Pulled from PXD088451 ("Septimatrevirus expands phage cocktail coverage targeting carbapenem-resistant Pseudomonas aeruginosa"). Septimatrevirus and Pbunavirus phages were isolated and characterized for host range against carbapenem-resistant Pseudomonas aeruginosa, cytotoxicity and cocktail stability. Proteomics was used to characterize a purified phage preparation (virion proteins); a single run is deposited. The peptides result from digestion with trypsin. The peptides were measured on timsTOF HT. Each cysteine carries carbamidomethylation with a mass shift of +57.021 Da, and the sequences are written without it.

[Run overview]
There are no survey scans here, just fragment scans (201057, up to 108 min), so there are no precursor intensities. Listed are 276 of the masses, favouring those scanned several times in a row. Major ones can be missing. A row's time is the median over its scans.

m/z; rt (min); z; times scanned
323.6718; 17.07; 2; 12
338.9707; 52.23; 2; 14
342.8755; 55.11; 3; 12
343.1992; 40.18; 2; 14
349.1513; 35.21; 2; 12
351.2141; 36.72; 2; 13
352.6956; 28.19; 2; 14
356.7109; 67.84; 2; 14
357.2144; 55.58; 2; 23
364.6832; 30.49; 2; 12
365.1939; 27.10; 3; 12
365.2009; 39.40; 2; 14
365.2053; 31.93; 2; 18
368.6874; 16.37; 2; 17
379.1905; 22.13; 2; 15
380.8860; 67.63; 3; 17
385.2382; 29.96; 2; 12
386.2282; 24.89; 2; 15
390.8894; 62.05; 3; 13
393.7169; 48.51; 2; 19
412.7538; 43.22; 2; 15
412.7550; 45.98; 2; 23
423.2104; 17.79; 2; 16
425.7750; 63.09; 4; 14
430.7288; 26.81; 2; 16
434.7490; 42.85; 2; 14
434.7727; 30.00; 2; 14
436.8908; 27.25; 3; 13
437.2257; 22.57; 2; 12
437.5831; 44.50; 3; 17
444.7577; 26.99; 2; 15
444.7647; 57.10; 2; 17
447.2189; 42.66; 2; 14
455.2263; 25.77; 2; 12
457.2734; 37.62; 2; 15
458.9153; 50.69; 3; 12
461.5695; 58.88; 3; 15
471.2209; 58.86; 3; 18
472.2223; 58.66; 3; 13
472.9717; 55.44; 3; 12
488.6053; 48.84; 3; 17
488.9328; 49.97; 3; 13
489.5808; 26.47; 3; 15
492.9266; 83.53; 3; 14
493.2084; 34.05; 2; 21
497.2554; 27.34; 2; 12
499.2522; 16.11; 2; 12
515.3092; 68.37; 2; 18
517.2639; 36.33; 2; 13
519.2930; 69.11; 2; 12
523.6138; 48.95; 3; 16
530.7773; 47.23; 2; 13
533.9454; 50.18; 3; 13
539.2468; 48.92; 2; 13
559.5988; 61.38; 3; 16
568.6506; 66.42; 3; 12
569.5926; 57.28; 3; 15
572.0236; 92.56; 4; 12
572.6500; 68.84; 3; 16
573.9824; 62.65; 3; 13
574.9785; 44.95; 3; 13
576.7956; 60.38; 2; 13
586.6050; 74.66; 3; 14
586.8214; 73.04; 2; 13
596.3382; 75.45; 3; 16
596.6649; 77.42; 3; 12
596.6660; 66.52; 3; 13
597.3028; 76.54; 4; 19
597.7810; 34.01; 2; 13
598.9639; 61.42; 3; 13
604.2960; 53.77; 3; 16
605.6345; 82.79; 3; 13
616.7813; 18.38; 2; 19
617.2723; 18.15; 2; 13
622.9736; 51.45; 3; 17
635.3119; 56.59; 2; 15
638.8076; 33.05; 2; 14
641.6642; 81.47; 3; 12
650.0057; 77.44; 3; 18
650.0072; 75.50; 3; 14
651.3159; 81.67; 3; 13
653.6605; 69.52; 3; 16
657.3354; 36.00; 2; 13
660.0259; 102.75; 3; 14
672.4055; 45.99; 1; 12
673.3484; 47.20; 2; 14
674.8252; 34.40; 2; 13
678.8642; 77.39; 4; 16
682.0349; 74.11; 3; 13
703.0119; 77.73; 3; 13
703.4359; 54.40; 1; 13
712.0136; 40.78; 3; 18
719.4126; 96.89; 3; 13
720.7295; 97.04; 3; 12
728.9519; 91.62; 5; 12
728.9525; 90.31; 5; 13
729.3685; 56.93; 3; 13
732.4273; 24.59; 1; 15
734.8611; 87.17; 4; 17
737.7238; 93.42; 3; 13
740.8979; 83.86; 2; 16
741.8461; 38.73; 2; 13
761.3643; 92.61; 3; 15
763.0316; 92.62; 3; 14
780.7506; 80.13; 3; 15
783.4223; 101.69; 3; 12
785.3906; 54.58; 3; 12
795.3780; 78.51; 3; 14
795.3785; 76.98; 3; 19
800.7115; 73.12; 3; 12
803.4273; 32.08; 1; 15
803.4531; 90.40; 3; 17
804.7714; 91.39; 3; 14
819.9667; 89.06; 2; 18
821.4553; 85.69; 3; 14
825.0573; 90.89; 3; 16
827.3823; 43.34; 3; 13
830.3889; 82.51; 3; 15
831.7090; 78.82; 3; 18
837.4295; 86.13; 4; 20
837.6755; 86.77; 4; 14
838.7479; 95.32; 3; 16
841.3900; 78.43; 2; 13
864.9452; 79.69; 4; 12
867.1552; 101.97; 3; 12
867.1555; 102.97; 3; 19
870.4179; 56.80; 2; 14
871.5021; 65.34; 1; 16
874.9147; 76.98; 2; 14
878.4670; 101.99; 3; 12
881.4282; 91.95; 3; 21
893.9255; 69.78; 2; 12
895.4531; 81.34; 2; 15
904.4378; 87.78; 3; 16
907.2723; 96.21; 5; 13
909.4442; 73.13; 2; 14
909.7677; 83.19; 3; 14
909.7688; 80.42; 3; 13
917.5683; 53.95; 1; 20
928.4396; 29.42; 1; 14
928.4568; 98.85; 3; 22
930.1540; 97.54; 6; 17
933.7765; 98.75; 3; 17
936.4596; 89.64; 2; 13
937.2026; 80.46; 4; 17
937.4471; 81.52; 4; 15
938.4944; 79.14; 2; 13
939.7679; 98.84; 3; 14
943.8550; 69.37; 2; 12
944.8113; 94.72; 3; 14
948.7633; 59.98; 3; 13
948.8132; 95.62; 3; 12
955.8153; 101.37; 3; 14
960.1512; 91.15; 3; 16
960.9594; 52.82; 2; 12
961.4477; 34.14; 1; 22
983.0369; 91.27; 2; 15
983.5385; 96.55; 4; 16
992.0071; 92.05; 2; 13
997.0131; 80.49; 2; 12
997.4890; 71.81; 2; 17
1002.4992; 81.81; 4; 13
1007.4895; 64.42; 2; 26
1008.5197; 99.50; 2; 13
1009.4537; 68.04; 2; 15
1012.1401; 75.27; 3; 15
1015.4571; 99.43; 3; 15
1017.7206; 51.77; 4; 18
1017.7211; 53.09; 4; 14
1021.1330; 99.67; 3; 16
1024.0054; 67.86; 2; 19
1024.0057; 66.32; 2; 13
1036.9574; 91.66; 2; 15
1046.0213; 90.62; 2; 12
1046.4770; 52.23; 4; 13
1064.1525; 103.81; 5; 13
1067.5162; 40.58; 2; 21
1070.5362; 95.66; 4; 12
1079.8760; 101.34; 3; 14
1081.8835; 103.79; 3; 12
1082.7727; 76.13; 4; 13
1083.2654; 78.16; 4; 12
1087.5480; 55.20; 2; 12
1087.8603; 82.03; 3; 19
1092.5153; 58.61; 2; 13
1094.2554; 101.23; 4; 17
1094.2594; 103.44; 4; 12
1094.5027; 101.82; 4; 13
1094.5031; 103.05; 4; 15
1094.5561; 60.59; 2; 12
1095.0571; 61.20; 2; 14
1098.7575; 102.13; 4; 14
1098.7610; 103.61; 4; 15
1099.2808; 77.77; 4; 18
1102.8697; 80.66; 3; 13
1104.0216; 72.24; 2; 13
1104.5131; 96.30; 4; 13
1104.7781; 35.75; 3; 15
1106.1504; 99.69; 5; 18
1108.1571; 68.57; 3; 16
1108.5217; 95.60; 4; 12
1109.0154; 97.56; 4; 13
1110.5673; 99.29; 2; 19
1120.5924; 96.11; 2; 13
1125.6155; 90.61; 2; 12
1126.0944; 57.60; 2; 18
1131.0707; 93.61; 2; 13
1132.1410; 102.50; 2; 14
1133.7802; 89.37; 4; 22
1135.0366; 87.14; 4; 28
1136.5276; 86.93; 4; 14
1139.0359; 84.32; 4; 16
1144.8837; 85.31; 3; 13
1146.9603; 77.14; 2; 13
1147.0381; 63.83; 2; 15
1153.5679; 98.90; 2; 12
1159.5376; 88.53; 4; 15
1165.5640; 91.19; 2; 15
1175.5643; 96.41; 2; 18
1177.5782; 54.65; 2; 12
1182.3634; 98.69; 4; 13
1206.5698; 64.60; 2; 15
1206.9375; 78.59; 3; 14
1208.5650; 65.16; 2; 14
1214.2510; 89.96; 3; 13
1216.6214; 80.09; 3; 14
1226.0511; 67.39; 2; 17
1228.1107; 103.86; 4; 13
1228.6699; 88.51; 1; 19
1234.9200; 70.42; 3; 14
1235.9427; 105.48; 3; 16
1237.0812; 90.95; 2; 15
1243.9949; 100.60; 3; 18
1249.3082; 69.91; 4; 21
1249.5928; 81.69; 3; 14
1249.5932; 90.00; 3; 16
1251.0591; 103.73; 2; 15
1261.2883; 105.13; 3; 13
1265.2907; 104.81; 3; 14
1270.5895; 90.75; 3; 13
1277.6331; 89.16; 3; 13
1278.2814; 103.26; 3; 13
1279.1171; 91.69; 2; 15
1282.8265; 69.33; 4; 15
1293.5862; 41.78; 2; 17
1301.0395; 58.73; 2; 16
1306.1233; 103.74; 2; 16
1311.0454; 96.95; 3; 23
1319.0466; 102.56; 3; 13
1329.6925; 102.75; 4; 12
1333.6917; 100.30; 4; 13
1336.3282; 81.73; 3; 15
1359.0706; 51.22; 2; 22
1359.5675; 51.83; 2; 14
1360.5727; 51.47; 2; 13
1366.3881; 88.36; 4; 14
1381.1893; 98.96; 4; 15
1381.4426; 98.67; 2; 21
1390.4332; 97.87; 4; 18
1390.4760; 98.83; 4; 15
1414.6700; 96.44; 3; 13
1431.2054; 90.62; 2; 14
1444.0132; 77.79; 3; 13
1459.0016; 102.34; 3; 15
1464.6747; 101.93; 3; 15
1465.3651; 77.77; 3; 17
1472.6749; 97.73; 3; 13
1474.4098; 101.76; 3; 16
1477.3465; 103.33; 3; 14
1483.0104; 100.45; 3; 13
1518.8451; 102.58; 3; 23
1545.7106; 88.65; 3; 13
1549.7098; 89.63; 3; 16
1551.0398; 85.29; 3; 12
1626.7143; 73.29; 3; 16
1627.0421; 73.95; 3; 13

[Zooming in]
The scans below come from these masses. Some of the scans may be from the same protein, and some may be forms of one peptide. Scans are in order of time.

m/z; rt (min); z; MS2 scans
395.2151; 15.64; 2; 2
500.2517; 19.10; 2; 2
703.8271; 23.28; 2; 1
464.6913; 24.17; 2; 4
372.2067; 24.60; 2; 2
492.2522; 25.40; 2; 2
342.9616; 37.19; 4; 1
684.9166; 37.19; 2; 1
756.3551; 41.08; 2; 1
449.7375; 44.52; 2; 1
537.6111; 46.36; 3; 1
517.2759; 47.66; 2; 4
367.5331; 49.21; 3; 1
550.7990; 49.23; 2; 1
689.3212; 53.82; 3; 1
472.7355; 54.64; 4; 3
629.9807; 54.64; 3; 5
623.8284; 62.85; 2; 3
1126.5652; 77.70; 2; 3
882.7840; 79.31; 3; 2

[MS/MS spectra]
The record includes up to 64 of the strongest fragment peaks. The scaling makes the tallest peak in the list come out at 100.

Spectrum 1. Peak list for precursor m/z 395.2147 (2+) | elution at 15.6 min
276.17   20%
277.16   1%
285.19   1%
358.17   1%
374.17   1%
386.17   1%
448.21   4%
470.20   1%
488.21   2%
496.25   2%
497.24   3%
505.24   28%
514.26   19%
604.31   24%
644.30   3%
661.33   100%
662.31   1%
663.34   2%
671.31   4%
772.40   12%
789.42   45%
Interpretation: KGVGGDTR 0.99
Fragment annotation: y2 +TR 276.17; y4 +GD 448.21; y5 +G 505.24; y6 +V 604.31; y7 +G 661.33; b3 +KGV 285.19; b6 +GGD 514.26; y3-17 374.17; y5-17 488.21; y7-17 644.30; b6-18 496.25; b6-17 497.24; precursor 789.42

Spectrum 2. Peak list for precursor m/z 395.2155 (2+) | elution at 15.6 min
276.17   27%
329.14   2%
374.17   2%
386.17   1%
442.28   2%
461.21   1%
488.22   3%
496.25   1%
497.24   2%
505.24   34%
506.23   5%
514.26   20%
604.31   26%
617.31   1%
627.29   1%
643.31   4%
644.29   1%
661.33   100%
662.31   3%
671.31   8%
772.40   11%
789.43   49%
The same precursor as scan 1 and at about the same time. The peaks in common include scan 1's b6, y2, y5, y6 and y7.
Interpretation: KGVGGDTR 0.98
Fragment annotation: y2 +TR 276.17; y5 +GGD 505.24; y6 +V 604.31; y7 +G 661.33; b6 514.26; y3-17 374.17; y7-18 643.31; b6-18 496.25; b6-17 497.24; precursor 789.43

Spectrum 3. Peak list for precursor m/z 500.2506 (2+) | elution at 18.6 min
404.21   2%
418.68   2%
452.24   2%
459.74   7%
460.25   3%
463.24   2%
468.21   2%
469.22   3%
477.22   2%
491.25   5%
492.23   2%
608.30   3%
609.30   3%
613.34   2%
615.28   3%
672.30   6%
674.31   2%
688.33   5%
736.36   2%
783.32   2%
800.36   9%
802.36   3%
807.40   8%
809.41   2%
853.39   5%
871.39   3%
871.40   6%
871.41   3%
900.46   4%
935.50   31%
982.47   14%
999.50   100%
Interpretation: KAQGFSSM(ox)K 0.99
Fragment annotation: y4 468.21; y5 +F 615.28; y6 +G 672.30; y7 +Q 800.36; y8 +A 871.40; b8 853.39; y4-64 404.21; y6-64 608.30; y7-64 736.36; y8-64 807.40; b8-17^2 418.68; precursor-18^2 491.25; precursor 999.50

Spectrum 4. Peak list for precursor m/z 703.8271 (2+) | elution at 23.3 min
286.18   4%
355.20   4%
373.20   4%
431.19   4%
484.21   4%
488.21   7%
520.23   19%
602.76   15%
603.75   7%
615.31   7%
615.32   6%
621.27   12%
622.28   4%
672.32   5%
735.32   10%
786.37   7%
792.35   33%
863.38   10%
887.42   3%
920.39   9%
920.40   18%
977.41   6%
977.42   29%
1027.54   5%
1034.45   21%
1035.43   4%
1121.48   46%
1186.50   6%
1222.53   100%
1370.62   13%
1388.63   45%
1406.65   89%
Interpretation: AITSGGGAGNTCNAR 0.99
Fragment annotation: y4 520.23; y5 +T 621.27; y6 +N 735.32; y7 +G 792.35; y8 +A 863.38; y9 +G 920.40; y10 +G 977.42; y11 +G 1034.45; y12 +S 1121.48; y13 +T 1222.53; b3 +AIT 286.18; b4 +S 373.20; b8 615.31; b9 +G 672.32; b10 +N 786.37; b11 +T 887.42; y13-18^2 602.76; b4-18 355.20; precursor 1406.65

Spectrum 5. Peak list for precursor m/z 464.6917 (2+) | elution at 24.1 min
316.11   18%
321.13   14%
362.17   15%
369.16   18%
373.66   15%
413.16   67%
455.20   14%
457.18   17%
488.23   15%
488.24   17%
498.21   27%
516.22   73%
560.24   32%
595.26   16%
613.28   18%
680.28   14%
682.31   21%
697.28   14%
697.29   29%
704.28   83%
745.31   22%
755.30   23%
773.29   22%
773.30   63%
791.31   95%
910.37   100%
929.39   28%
Interpretation: HSSGFPCH 0.99
Fragment annotation: y2 +CH 316.11; y3 +P 413.16; y4 +F 560.24; y6 +SG 704.28; y7 +S 791.31; b4 369.16; b5 +F 516.22; b6 +P 613.28; b7 +C 773.30; b5-18 498.21; b6-18 595.26; b7-18 755.30; a5 488.23; a7 745.31

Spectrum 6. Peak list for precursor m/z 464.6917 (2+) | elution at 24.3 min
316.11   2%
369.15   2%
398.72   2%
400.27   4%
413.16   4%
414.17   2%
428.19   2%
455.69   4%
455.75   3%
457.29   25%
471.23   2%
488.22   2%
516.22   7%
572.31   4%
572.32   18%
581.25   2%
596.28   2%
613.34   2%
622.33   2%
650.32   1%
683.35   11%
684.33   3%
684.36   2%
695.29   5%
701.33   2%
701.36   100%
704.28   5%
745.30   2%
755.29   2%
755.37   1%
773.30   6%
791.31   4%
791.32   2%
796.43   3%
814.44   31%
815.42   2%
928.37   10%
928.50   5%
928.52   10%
The same precursor as scan 5 and at about the same time. The peaks in common include that scan's b4, b5, b7, y2, y3, y6 and y7.
Interpretation: HSSGFPCH 0.90
Fragment annotation: y2 +CH 316.11; y3 +P 413.16; y6 +SGF 704.28; y7 +S 791.31; b4 369.15; b5 +F 516.22; b7 +PC 773.30; b7-18 755.29; a5 488.22; precursor-18^2 455.69; precursor 928.37

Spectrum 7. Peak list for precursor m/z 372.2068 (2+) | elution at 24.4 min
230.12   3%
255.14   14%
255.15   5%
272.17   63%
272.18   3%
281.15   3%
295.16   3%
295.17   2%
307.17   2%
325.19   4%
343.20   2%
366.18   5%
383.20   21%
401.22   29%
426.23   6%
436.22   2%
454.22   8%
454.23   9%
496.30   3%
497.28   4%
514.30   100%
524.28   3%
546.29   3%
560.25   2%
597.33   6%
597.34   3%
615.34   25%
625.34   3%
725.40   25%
Interpretation: AGTLEPR 0.98
Fragment annotation: y2 +PR 272.17; y3 +E 401.22; y4 +L 514.30; y5 +T 615.34; b3 +AGT 230.12; b4 +L 343.20; y2-17 255.14; y3-18 383.20; y4-18 496.30; y5-18 597.33; b4-18 325.19; b5-18 454.23

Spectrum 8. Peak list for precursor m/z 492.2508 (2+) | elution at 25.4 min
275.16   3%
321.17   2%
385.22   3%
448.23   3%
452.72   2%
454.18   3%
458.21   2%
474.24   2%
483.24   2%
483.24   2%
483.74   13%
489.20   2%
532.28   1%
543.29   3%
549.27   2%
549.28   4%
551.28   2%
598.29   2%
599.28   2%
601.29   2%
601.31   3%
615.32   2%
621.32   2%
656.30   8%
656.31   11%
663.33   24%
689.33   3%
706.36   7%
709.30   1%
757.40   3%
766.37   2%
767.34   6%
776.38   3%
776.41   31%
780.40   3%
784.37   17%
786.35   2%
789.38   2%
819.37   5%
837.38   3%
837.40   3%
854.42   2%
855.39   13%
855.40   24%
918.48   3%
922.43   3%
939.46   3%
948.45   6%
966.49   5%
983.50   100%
Compared with scan 3, the neutral mass is about 16.00 Da lighter. Shifted by that mass: that scan's b8 to 837.40, y5 to 599.28, y6 to 656.30, y7 to 784.37, y8 to 855.40.
Interpretation: KAQGFSSMK 0.99
Fragment annotation: y5 599.28; y6 +G 656.30; y7 +Q 784.37; y8 +A 855.40; b4 385.22; b5 +F 532.28; b7 +SS 706.36; b8 +M 837.40; y7-18 766.37; y7-17 767.34; b6-18 601.31; b7-17 689.33; b8-18 819.37; precursor-18^2 483.24; precursor-17^2 483.74; precursor 983.50

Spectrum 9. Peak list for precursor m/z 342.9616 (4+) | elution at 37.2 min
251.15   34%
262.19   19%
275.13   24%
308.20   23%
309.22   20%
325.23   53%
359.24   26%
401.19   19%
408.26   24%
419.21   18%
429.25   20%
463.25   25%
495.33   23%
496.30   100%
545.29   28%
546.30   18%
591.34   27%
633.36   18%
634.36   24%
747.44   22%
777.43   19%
Interpretation: KPVLGQLHHLAR 0.90
Fragment annotation: y3 +LAR 359.24; y4 +H 496.30; y5 +H 633.36; b3 +KPV 325.23; b5 +LG 495.33; y7-17^2 429.25; b3-17 308.20; int LH 251.15; int HH 275.13

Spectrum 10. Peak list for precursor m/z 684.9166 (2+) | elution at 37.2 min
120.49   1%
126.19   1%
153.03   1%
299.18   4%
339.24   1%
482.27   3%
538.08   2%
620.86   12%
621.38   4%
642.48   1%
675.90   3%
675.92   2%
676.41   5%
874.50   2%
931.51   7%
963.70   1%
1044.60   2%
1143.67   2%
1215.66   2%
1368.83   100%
Interpretation: KPVLGQLHHLAR 0.90
Fragment annotation: y7 874.50; y8 +G 931.51; y9 +L 1044.60; y10 +V 1143.67; y11^2 +P 620.86; precursor-18^2 675.90

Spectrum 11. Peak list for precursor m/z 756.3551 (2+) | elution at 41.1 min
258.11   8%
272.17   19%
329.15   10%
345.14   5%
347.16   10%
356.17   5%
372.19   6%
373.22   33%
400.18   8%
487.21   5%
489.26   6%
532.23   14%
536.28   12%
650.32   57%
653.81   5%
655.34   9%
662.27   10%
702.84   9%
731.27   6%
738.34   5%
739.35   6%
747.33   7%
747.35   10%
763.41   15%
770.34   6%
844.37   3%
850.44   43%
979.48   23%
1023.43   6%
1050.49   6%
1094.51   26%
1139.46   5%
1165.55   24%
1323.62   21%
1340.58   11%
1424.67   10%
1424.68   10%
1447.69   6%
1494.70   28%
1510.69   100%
Interpretation: STSAADESINYTPR 0.99
Fragment annotation: y2 +PR 272.17; y3 +T 373.22; y4 +Y 536.28; y5 +N 650.32; y6 +I 763.41; y7 +S 850.44; y8 +E 979.48; y9 +D 1094.51; y10 +A 1165.55; y12 +SA 1323.62; y13 +T 1424.67; b4 347.16; b7 +ADE 662.27; b11 1139.46; y12-17^2 653.81; b3-18 258.11; b4-18 329.15; b5-18 400.18; b8-18 731.27; b9-18 844.37; precursor-18^2 747.35; int SAAD 345.14

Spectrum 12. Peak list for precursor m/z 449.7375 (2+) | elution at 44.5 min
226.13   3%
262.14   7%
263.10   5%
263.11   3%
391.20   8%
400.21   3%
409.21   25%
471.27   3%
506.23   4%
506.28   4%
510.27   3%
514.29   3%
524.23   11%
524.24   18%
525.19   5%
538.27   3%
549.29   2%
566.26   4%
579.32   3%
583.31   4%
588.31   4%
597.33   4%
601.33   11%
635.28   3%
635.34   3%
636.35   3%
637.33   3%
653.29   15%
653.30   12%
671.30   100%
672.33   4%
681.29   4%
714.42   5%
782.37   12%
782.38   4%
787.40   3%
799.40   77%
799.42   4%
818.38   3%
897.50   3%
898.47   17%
Interpretation: VKFDFDK 0.99
Fragment annotation: y2 +DK 262.14; y3 +F 409.21; y4 +D 524.23; y5 +F 671.30; y6 +K 799.40; b5 637.33; y3-18 391.20; y4-18 506.23; y5-18 653.29; y6-17 782.37; precursor 898.47; int FD 263.10; int KFDF 538.27

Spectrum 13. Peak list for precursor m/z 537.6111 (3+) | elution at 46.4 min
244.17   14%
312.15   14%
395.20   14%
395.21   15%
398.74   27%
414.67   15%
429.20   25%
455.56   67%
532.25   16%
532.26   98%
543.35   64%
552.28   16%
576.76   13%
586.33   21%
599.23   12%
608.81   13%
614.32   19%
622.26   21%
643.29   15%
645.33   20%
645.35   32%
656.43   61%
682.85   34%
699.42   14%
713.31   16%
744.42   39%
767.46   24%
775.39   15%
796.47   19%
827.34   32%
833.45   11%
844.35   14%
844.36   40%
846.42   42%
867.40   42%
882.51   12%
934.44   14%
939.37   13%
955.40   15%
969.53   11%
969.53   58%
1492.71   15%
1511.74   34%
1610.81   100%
Interpretation: VFHEEPQVLHYGR 0.99
Fragment annotation: y3 +YGR 395.20; y4 +H 532.26; y5 +L 645.35; y6 +V 744.42; y8 +PQ 969.53; y10^2 +EE 614.32; y11^2 +H 682.85; y11^3 455.56; y12 +F 1511.74; b7 867.40; b10^2 +VLH 608.81; precursor 1610.81

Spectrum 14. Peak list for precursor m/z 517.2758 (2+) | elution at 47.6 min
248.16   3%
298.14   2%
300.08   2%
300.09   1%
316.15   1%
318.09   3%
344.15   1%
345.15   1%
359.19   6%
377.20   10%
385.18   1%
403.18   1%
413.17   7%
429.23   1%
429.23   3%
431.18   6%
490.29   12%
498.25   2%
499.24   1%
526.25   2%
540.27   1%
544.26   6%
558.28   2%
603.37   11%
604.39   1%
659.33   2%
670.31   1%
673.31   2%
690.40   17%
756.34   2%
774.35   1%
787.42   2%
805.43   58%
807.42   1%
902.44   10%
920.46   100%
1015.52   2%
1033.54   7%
Interpretation: IDDSLIETK 0.99
Fragment annotation: y2 +TK 248.16; y3 +E 377.20; y4 +I 490.29; y5 +L 603.37; y6 +S 690.40; y7 +D 805.43; y8 +D 920.46; b3 +IDD 344.15; b4 +S 431.18; b5 +L 544.26; y3-18 359.19; y7-18 787.42; y8-18 902.44; b4-18 413.17; b5-18 526.25; a3 316.15; a4 403.18; precursor 1033.54; int DDS-18 300.08; int DDS 318.09; int DSLI 429.23

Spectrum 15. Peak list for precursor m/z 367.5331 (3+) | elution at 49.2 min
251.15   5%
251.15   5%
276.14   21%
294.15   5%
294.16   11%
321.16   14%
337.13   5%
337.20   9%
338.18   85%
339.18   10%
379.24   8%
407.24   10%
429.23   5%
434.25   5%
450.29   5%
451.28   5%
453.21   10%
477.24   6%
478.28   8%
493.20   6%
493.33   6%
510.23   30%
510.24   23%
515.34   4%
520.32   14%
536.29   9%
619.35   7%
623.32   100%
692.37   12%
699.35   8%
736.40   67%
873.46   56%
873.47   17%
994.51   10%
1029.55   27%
Interpretation: AGVHLLGDYR 0.99
Fragment annotation: y2 +YR 338.18; y3 +D 453.21; y4 +G 510.23; y5 +L 623.32; y6 +L 736.40; y7 +H 873.46; y9 +GV 1029.55; b5 478.28; y2-17 321.16; y4-17 493.20; int HL 251.15; int GVH 294.15; int GVHL 407.24

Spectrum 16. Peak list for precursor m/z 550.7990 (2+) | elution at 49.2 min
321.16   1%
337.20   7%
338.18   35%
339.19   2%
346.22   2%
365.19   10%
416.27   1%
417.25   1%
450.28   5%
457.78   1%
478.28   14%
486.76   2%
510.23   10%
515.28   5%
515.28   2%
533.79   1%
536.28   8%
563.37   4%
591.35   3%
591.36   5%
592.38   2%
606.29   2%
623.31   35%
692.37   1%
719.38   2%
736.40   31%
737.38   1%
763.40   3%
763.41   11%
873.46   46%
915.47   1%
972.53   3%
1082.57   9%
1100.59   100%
Same neutral mass as scan 15, in a different charge state and at about the same time. The peaks in common include scan 15's b5, y2, y4, y5, y6 and y7.
Interpretation: AGVHLLGDYR 0.99
Fragment annotation: y2 +YR 338.18; y4 +GD 510.23; y5 +L 623.31; y6 +L 736.40; y7 +H 873.46; y8 +V 972.53; y8^2 486.76; y9^2 +G 515.28; b4 365.19; b5 +L 478.28; b6 +L 591.36; b8 +GD 763.41; y2-17 321.16; y5-17 606.29; y6-17 719.38; a4 337.20; a5 450.28; a6 563.37; precursor 1100.59

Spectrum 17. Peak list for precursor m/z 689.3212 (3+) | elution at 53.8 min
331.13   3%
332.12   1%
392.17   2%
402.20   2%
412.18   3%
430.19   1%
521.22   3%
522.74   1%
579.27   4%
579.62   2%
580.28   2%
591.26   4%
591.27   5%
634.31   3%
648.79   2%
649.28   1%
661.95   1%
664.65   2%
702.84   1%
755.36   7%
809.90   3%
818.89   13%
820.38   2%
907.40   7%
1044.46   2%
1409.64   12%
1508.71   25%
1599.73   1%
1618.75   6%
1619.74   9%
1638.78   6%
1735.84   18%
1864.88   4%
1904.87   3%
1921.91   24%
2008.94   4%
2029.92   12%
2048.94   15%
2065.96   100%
Interpretation: GSGEVQVLDHHSWIECGR 0.99
Fragment annotation: y3 +CGR 392.17; y4 +E 521.22; y5 +I 634.31; y6 +W 820.38; y7 +S 907.40; y8 +H 1044.46; y8^2 522.74; y9^2 +H 591.27; y10^2 +D 648.79; y11 +L 1409.64; y12 +V 1508.71; y13^2 +Q 818.89; y14 +V 1735.84; y15 +E 1864.88; y16 +G 1921.91; y17 +S 2008.94; b4 331.13; b5 +V 430.19; b11^2 580.28; y13-18 1618.75; y13-17 1619.74; y13-18^2 809.90; y16-17 1904.87; b5-18 412.18; a5 402.20; precursor 2065.96

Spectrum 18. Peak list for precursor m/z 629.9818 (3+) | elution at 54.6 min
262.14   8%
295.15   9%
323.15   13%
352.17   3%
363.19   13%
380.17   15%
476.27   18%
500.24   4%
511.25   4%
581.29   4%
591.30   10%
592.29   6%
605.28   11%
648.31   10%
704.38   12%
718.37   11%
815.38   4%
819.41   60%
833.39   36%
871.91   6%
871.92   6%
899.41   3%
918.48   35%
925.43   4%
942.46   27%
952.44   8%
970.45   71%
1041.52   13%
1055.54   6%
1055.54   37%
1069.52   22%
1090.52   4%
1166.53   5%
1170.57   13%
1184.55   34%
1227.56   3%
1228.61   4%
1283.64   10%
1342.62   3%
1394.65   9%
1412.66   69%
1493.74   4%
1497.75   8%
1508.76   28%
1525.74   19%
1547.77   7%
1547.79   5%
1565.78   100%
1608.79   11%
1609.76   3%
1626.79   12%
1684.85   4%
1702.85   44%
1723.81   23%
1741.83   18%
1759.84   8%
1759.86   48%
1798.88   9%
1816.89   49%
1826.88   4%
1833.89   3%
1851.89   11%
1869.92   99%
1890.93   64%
Interpretation: AGGHGPQLDHVDIDLTDK 0.99
Fragment annotation: y2 +DK 262.14; y3 +T 363.19; y4 +L 476.27; y5 +D 591.30; y6 +I 704.38; y7 +D 819.41; y8 +V 918.48; y9 +H 1055.54; y10 +D 1170.57; y11 +L 1283.64; y13 +PQ 1508.76; y14 +G 1565.78; y15 +H 1702.85; y16 +G 1759.86; y17 +G 1816.89; b4 323.15; b5 +G 380.17; b7 +PQ 605.28; b8 +L 718.37; b9 +D 833.39; b10 +H 970.45; b11 +V 1069.52; b12 +D 1184.55; b14 +ID 1412.66; b15 +L 1525.74; b16 +T 1626.79; b17 +D 1741.83; y14-18 1547.77; y16-17^2 871.92; y17-18 1798.88; b9-18 815.38; b10-18 952.44; b12-18 1166.53; b14-18 1394.65; b16-18 1608.79; b16-17 1609.76; b17-18 1723.81; a4 295.15; a5 352.17; a10 942.46; a11 1041.52; a15 1497.75

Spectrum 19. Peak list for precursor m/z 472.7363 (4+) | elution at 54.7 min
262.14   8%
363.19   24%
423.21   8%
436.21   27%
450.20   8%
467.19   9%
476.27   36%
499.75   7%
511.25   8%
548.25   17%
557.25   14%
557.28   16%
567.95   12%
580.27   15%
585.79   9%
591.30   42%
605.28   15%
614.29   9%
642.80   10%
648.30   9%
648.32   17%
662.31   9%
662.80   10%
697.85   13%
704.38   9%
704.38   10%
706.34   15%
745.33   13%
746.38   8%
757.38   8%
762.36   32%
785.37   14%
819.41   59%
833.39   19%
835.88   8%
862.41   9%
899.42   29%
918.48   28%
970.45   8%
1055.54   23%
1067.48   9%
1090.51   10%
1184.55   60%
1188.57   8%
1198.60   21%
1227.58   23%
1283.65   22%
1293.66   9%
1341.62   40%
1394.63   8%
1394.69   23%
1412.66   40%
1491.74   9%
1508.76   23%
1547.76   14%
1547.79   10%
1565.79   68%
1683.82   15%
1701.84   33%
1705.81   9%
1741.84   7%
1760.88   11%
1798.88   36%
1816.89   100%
The same neutral mass as scan 18, in a different charge state and at about the same time. Shared peaks include scan 18's y6, y7, y8, y9, y11, y13, y14 and y17.
Interpretation: AGGHGPQLDHVDIDLTDK 0.99
Fragment annotation: y2 +DK 262.14; y3 +T 363.19; y4 +L 476.27; y5 +D 591.30; y6 +I 704.38; y7 +D 819.41; y8 +V 918.48; y9 +H 1055.54; y10^2 +D 585.79; y11 +L 1283.65; y13 +PQ 1508.76; y14 +G 1565.79; y17 +GGH 1816.89; b7 605.28; b9 +LD 833.39; b10 +H 970.45; b12 +VD 1184.55; b14 +ID 1412.66; b17 +LTD 1741.84; y12-17 1394.69; y12-17^2 697.85; y13-17 1491.74; y13-17^2 746.38; y14-18 1547.76; y17-18 1798.88; b17-18^2 862.41; int DHVD 467.19

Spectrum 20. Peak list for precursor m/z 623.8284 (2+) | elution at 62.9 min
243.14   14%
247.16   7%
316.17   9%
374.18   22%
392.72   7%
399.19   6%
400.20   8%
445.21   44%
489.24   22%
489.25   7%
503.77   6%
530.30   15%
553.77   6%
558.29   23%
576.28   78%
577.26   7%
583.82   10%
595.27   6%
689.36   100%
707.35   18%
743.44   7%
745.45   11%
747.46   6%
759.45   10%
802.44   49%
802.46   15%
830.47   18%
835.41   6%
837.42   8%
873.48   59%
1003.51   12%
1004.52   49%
Interpretation: LEMAILSQDAR 0.99
Fragment annotation: y4 489.24; y5 +S 576.28; y6 +L 689.36; y7 +I 802.44; y8 +A 873.48; y9 +M 1004.52; b2 +LE 243.14; b3 +M 374.18; b4 +A 445.21; b5 +I 558.29; y7-18^2 392.72; a5 530.30

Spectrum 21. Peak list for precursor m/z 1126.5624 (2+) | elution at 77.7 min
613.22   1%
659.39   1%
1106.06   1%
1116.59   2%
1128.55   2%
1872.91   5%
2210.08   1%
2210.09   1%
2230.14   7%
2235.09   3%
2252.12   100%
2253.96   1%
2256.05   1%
Interpretation: no confident match

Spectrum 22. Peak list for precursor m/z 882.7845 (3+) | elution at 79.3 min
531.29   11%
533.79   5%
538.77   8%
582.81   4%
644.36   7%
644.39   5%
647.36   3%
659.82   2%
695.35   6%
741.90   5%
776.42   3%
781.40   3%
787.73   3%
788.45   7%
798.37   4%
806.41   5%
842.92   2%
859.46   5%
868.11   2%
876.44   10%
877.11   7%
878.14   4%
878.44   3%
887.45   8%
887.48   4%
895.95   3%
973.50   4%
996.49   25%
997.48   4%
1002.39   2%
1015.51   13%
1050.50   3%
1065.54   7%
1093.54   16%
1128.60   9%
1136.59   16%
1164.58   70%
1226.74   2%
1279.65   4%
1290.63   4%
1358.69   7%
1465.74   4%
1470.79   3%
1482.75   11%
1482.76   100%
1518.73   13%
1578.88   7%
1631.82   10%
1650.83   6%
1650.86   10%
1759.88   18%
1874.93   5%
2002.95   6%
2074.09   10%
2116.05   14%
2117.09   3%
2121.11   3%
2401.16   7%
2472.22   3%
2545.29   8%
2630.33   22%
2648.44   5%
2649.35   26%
Interpretation: VWLRDPDNPAPGAELQNELGDLAR 0.99
Fragment annotation: y5 531.29; y6 +L 644.36; y8 +NE 887.45; y9 +Q 1015.51; y10 +L 1128.60; y14 1482.75; y16 +PA 1650.86; y22^3 787.73; b8 996.49; b9 +P 1093.54; b10 +A 1164.58; b12^2 +PG 659.82; b13^2 +A 695.35; b14 +E 1518.73; b15 +L 1631.82; b16 +Q 1759.88; b18 +NE 2002.95; b19 +L 2116.05; b22 +GDL 2401.16; b23 +A 2472.22; y14-17 1465.74; b9-17^2 538.77; a10 1136.59; precursor-17^3 877.11

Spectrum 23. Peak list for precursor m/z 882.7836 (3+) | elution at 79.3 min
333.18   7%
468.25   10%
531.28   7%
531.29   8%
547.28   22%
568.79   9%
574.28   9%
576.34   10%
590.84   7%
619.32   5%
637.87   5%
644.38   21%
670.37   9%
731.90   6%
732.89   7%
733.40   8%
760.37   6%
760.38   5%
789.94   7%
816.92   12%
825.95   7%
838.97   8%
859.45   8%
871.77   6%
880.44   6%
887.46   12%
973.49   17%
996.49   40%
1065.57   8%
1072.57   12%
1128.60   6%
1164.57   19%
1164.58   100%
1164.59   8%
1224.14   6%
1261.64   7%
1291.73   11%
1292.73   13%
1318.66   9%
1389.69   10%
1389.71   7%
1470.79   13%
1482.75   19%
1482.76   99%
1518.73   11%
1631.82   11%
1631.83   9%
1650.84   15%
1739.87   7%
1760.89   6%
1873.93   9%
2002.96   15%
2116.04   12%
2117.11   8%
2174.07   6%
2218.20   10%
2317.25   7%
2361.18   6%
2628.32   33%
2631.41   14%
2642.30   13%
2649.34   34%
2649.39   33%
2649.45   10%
The same precursor as scan 22 and at about the same time. Shared peaks include that scan's b18, b19, y5, y6, y8, y10, y14 and y16.
Interpretation: VWLRDPDNPAPGAELQNELGDLAR 0.99
Fragment annotation: y5 531.29; y6 +L 644.38; y8 +NE 887.46; y10 +LQ 1128.60; y14 1482.75; y16 +PA 1650.84; y22 2361.18; b5 670.37; b8 +PDN 996.49; b9^2 +P 547.28; b10 +A 1164.58; b11 +P 1261.64; b12 +G 1318.66; b13 +A 1389.69; b14 +E 1518.73; b15 +L 1631.82; b16^2 +Q 880.44; b17 +N 1873.93; b18 +E 2002.96; b19 +L 2116.04; y16-18^2 816.92; b10-17^2 574.28

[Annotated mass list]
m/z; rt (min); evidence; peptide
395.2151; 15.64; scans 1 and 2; KGVGGDTR
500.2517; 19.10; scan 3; KAQGFSSM(ox)K
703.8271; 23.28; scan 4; AITSGGGAGNTCNAR
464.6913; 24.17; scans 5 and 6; HSSGFPCH
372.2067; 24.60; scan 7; AGTLEPR
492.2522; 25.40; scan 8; KAQGFSSMK
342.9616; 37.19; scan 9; KPVLGQLHHLAR
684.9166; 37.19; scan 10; KPVLGQLHHLAR
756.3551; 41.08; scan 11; STSAADESINYTPR
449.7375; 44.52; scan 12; VKFDFDK
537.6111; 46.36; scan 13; VFHEEPQVLHYGR
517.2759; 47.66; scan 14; IDDSLIETK
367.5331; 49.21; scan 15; AGVHLLGDYR
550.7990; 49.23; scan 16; AGVHLLGDYR
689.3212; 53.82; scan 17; GSGEVQVLDHHSWIECGR
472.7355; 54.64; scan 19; AGGHGPQLDHVDIDLTDK
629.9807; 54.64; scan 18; AGGHGPQLDHVDIDLTDK
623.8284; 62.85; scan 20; LEMAILSQDAR
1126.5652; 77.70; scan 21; unknown
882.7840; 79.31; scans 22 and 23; VWLRDPDNPAPGAELQNELGDLAR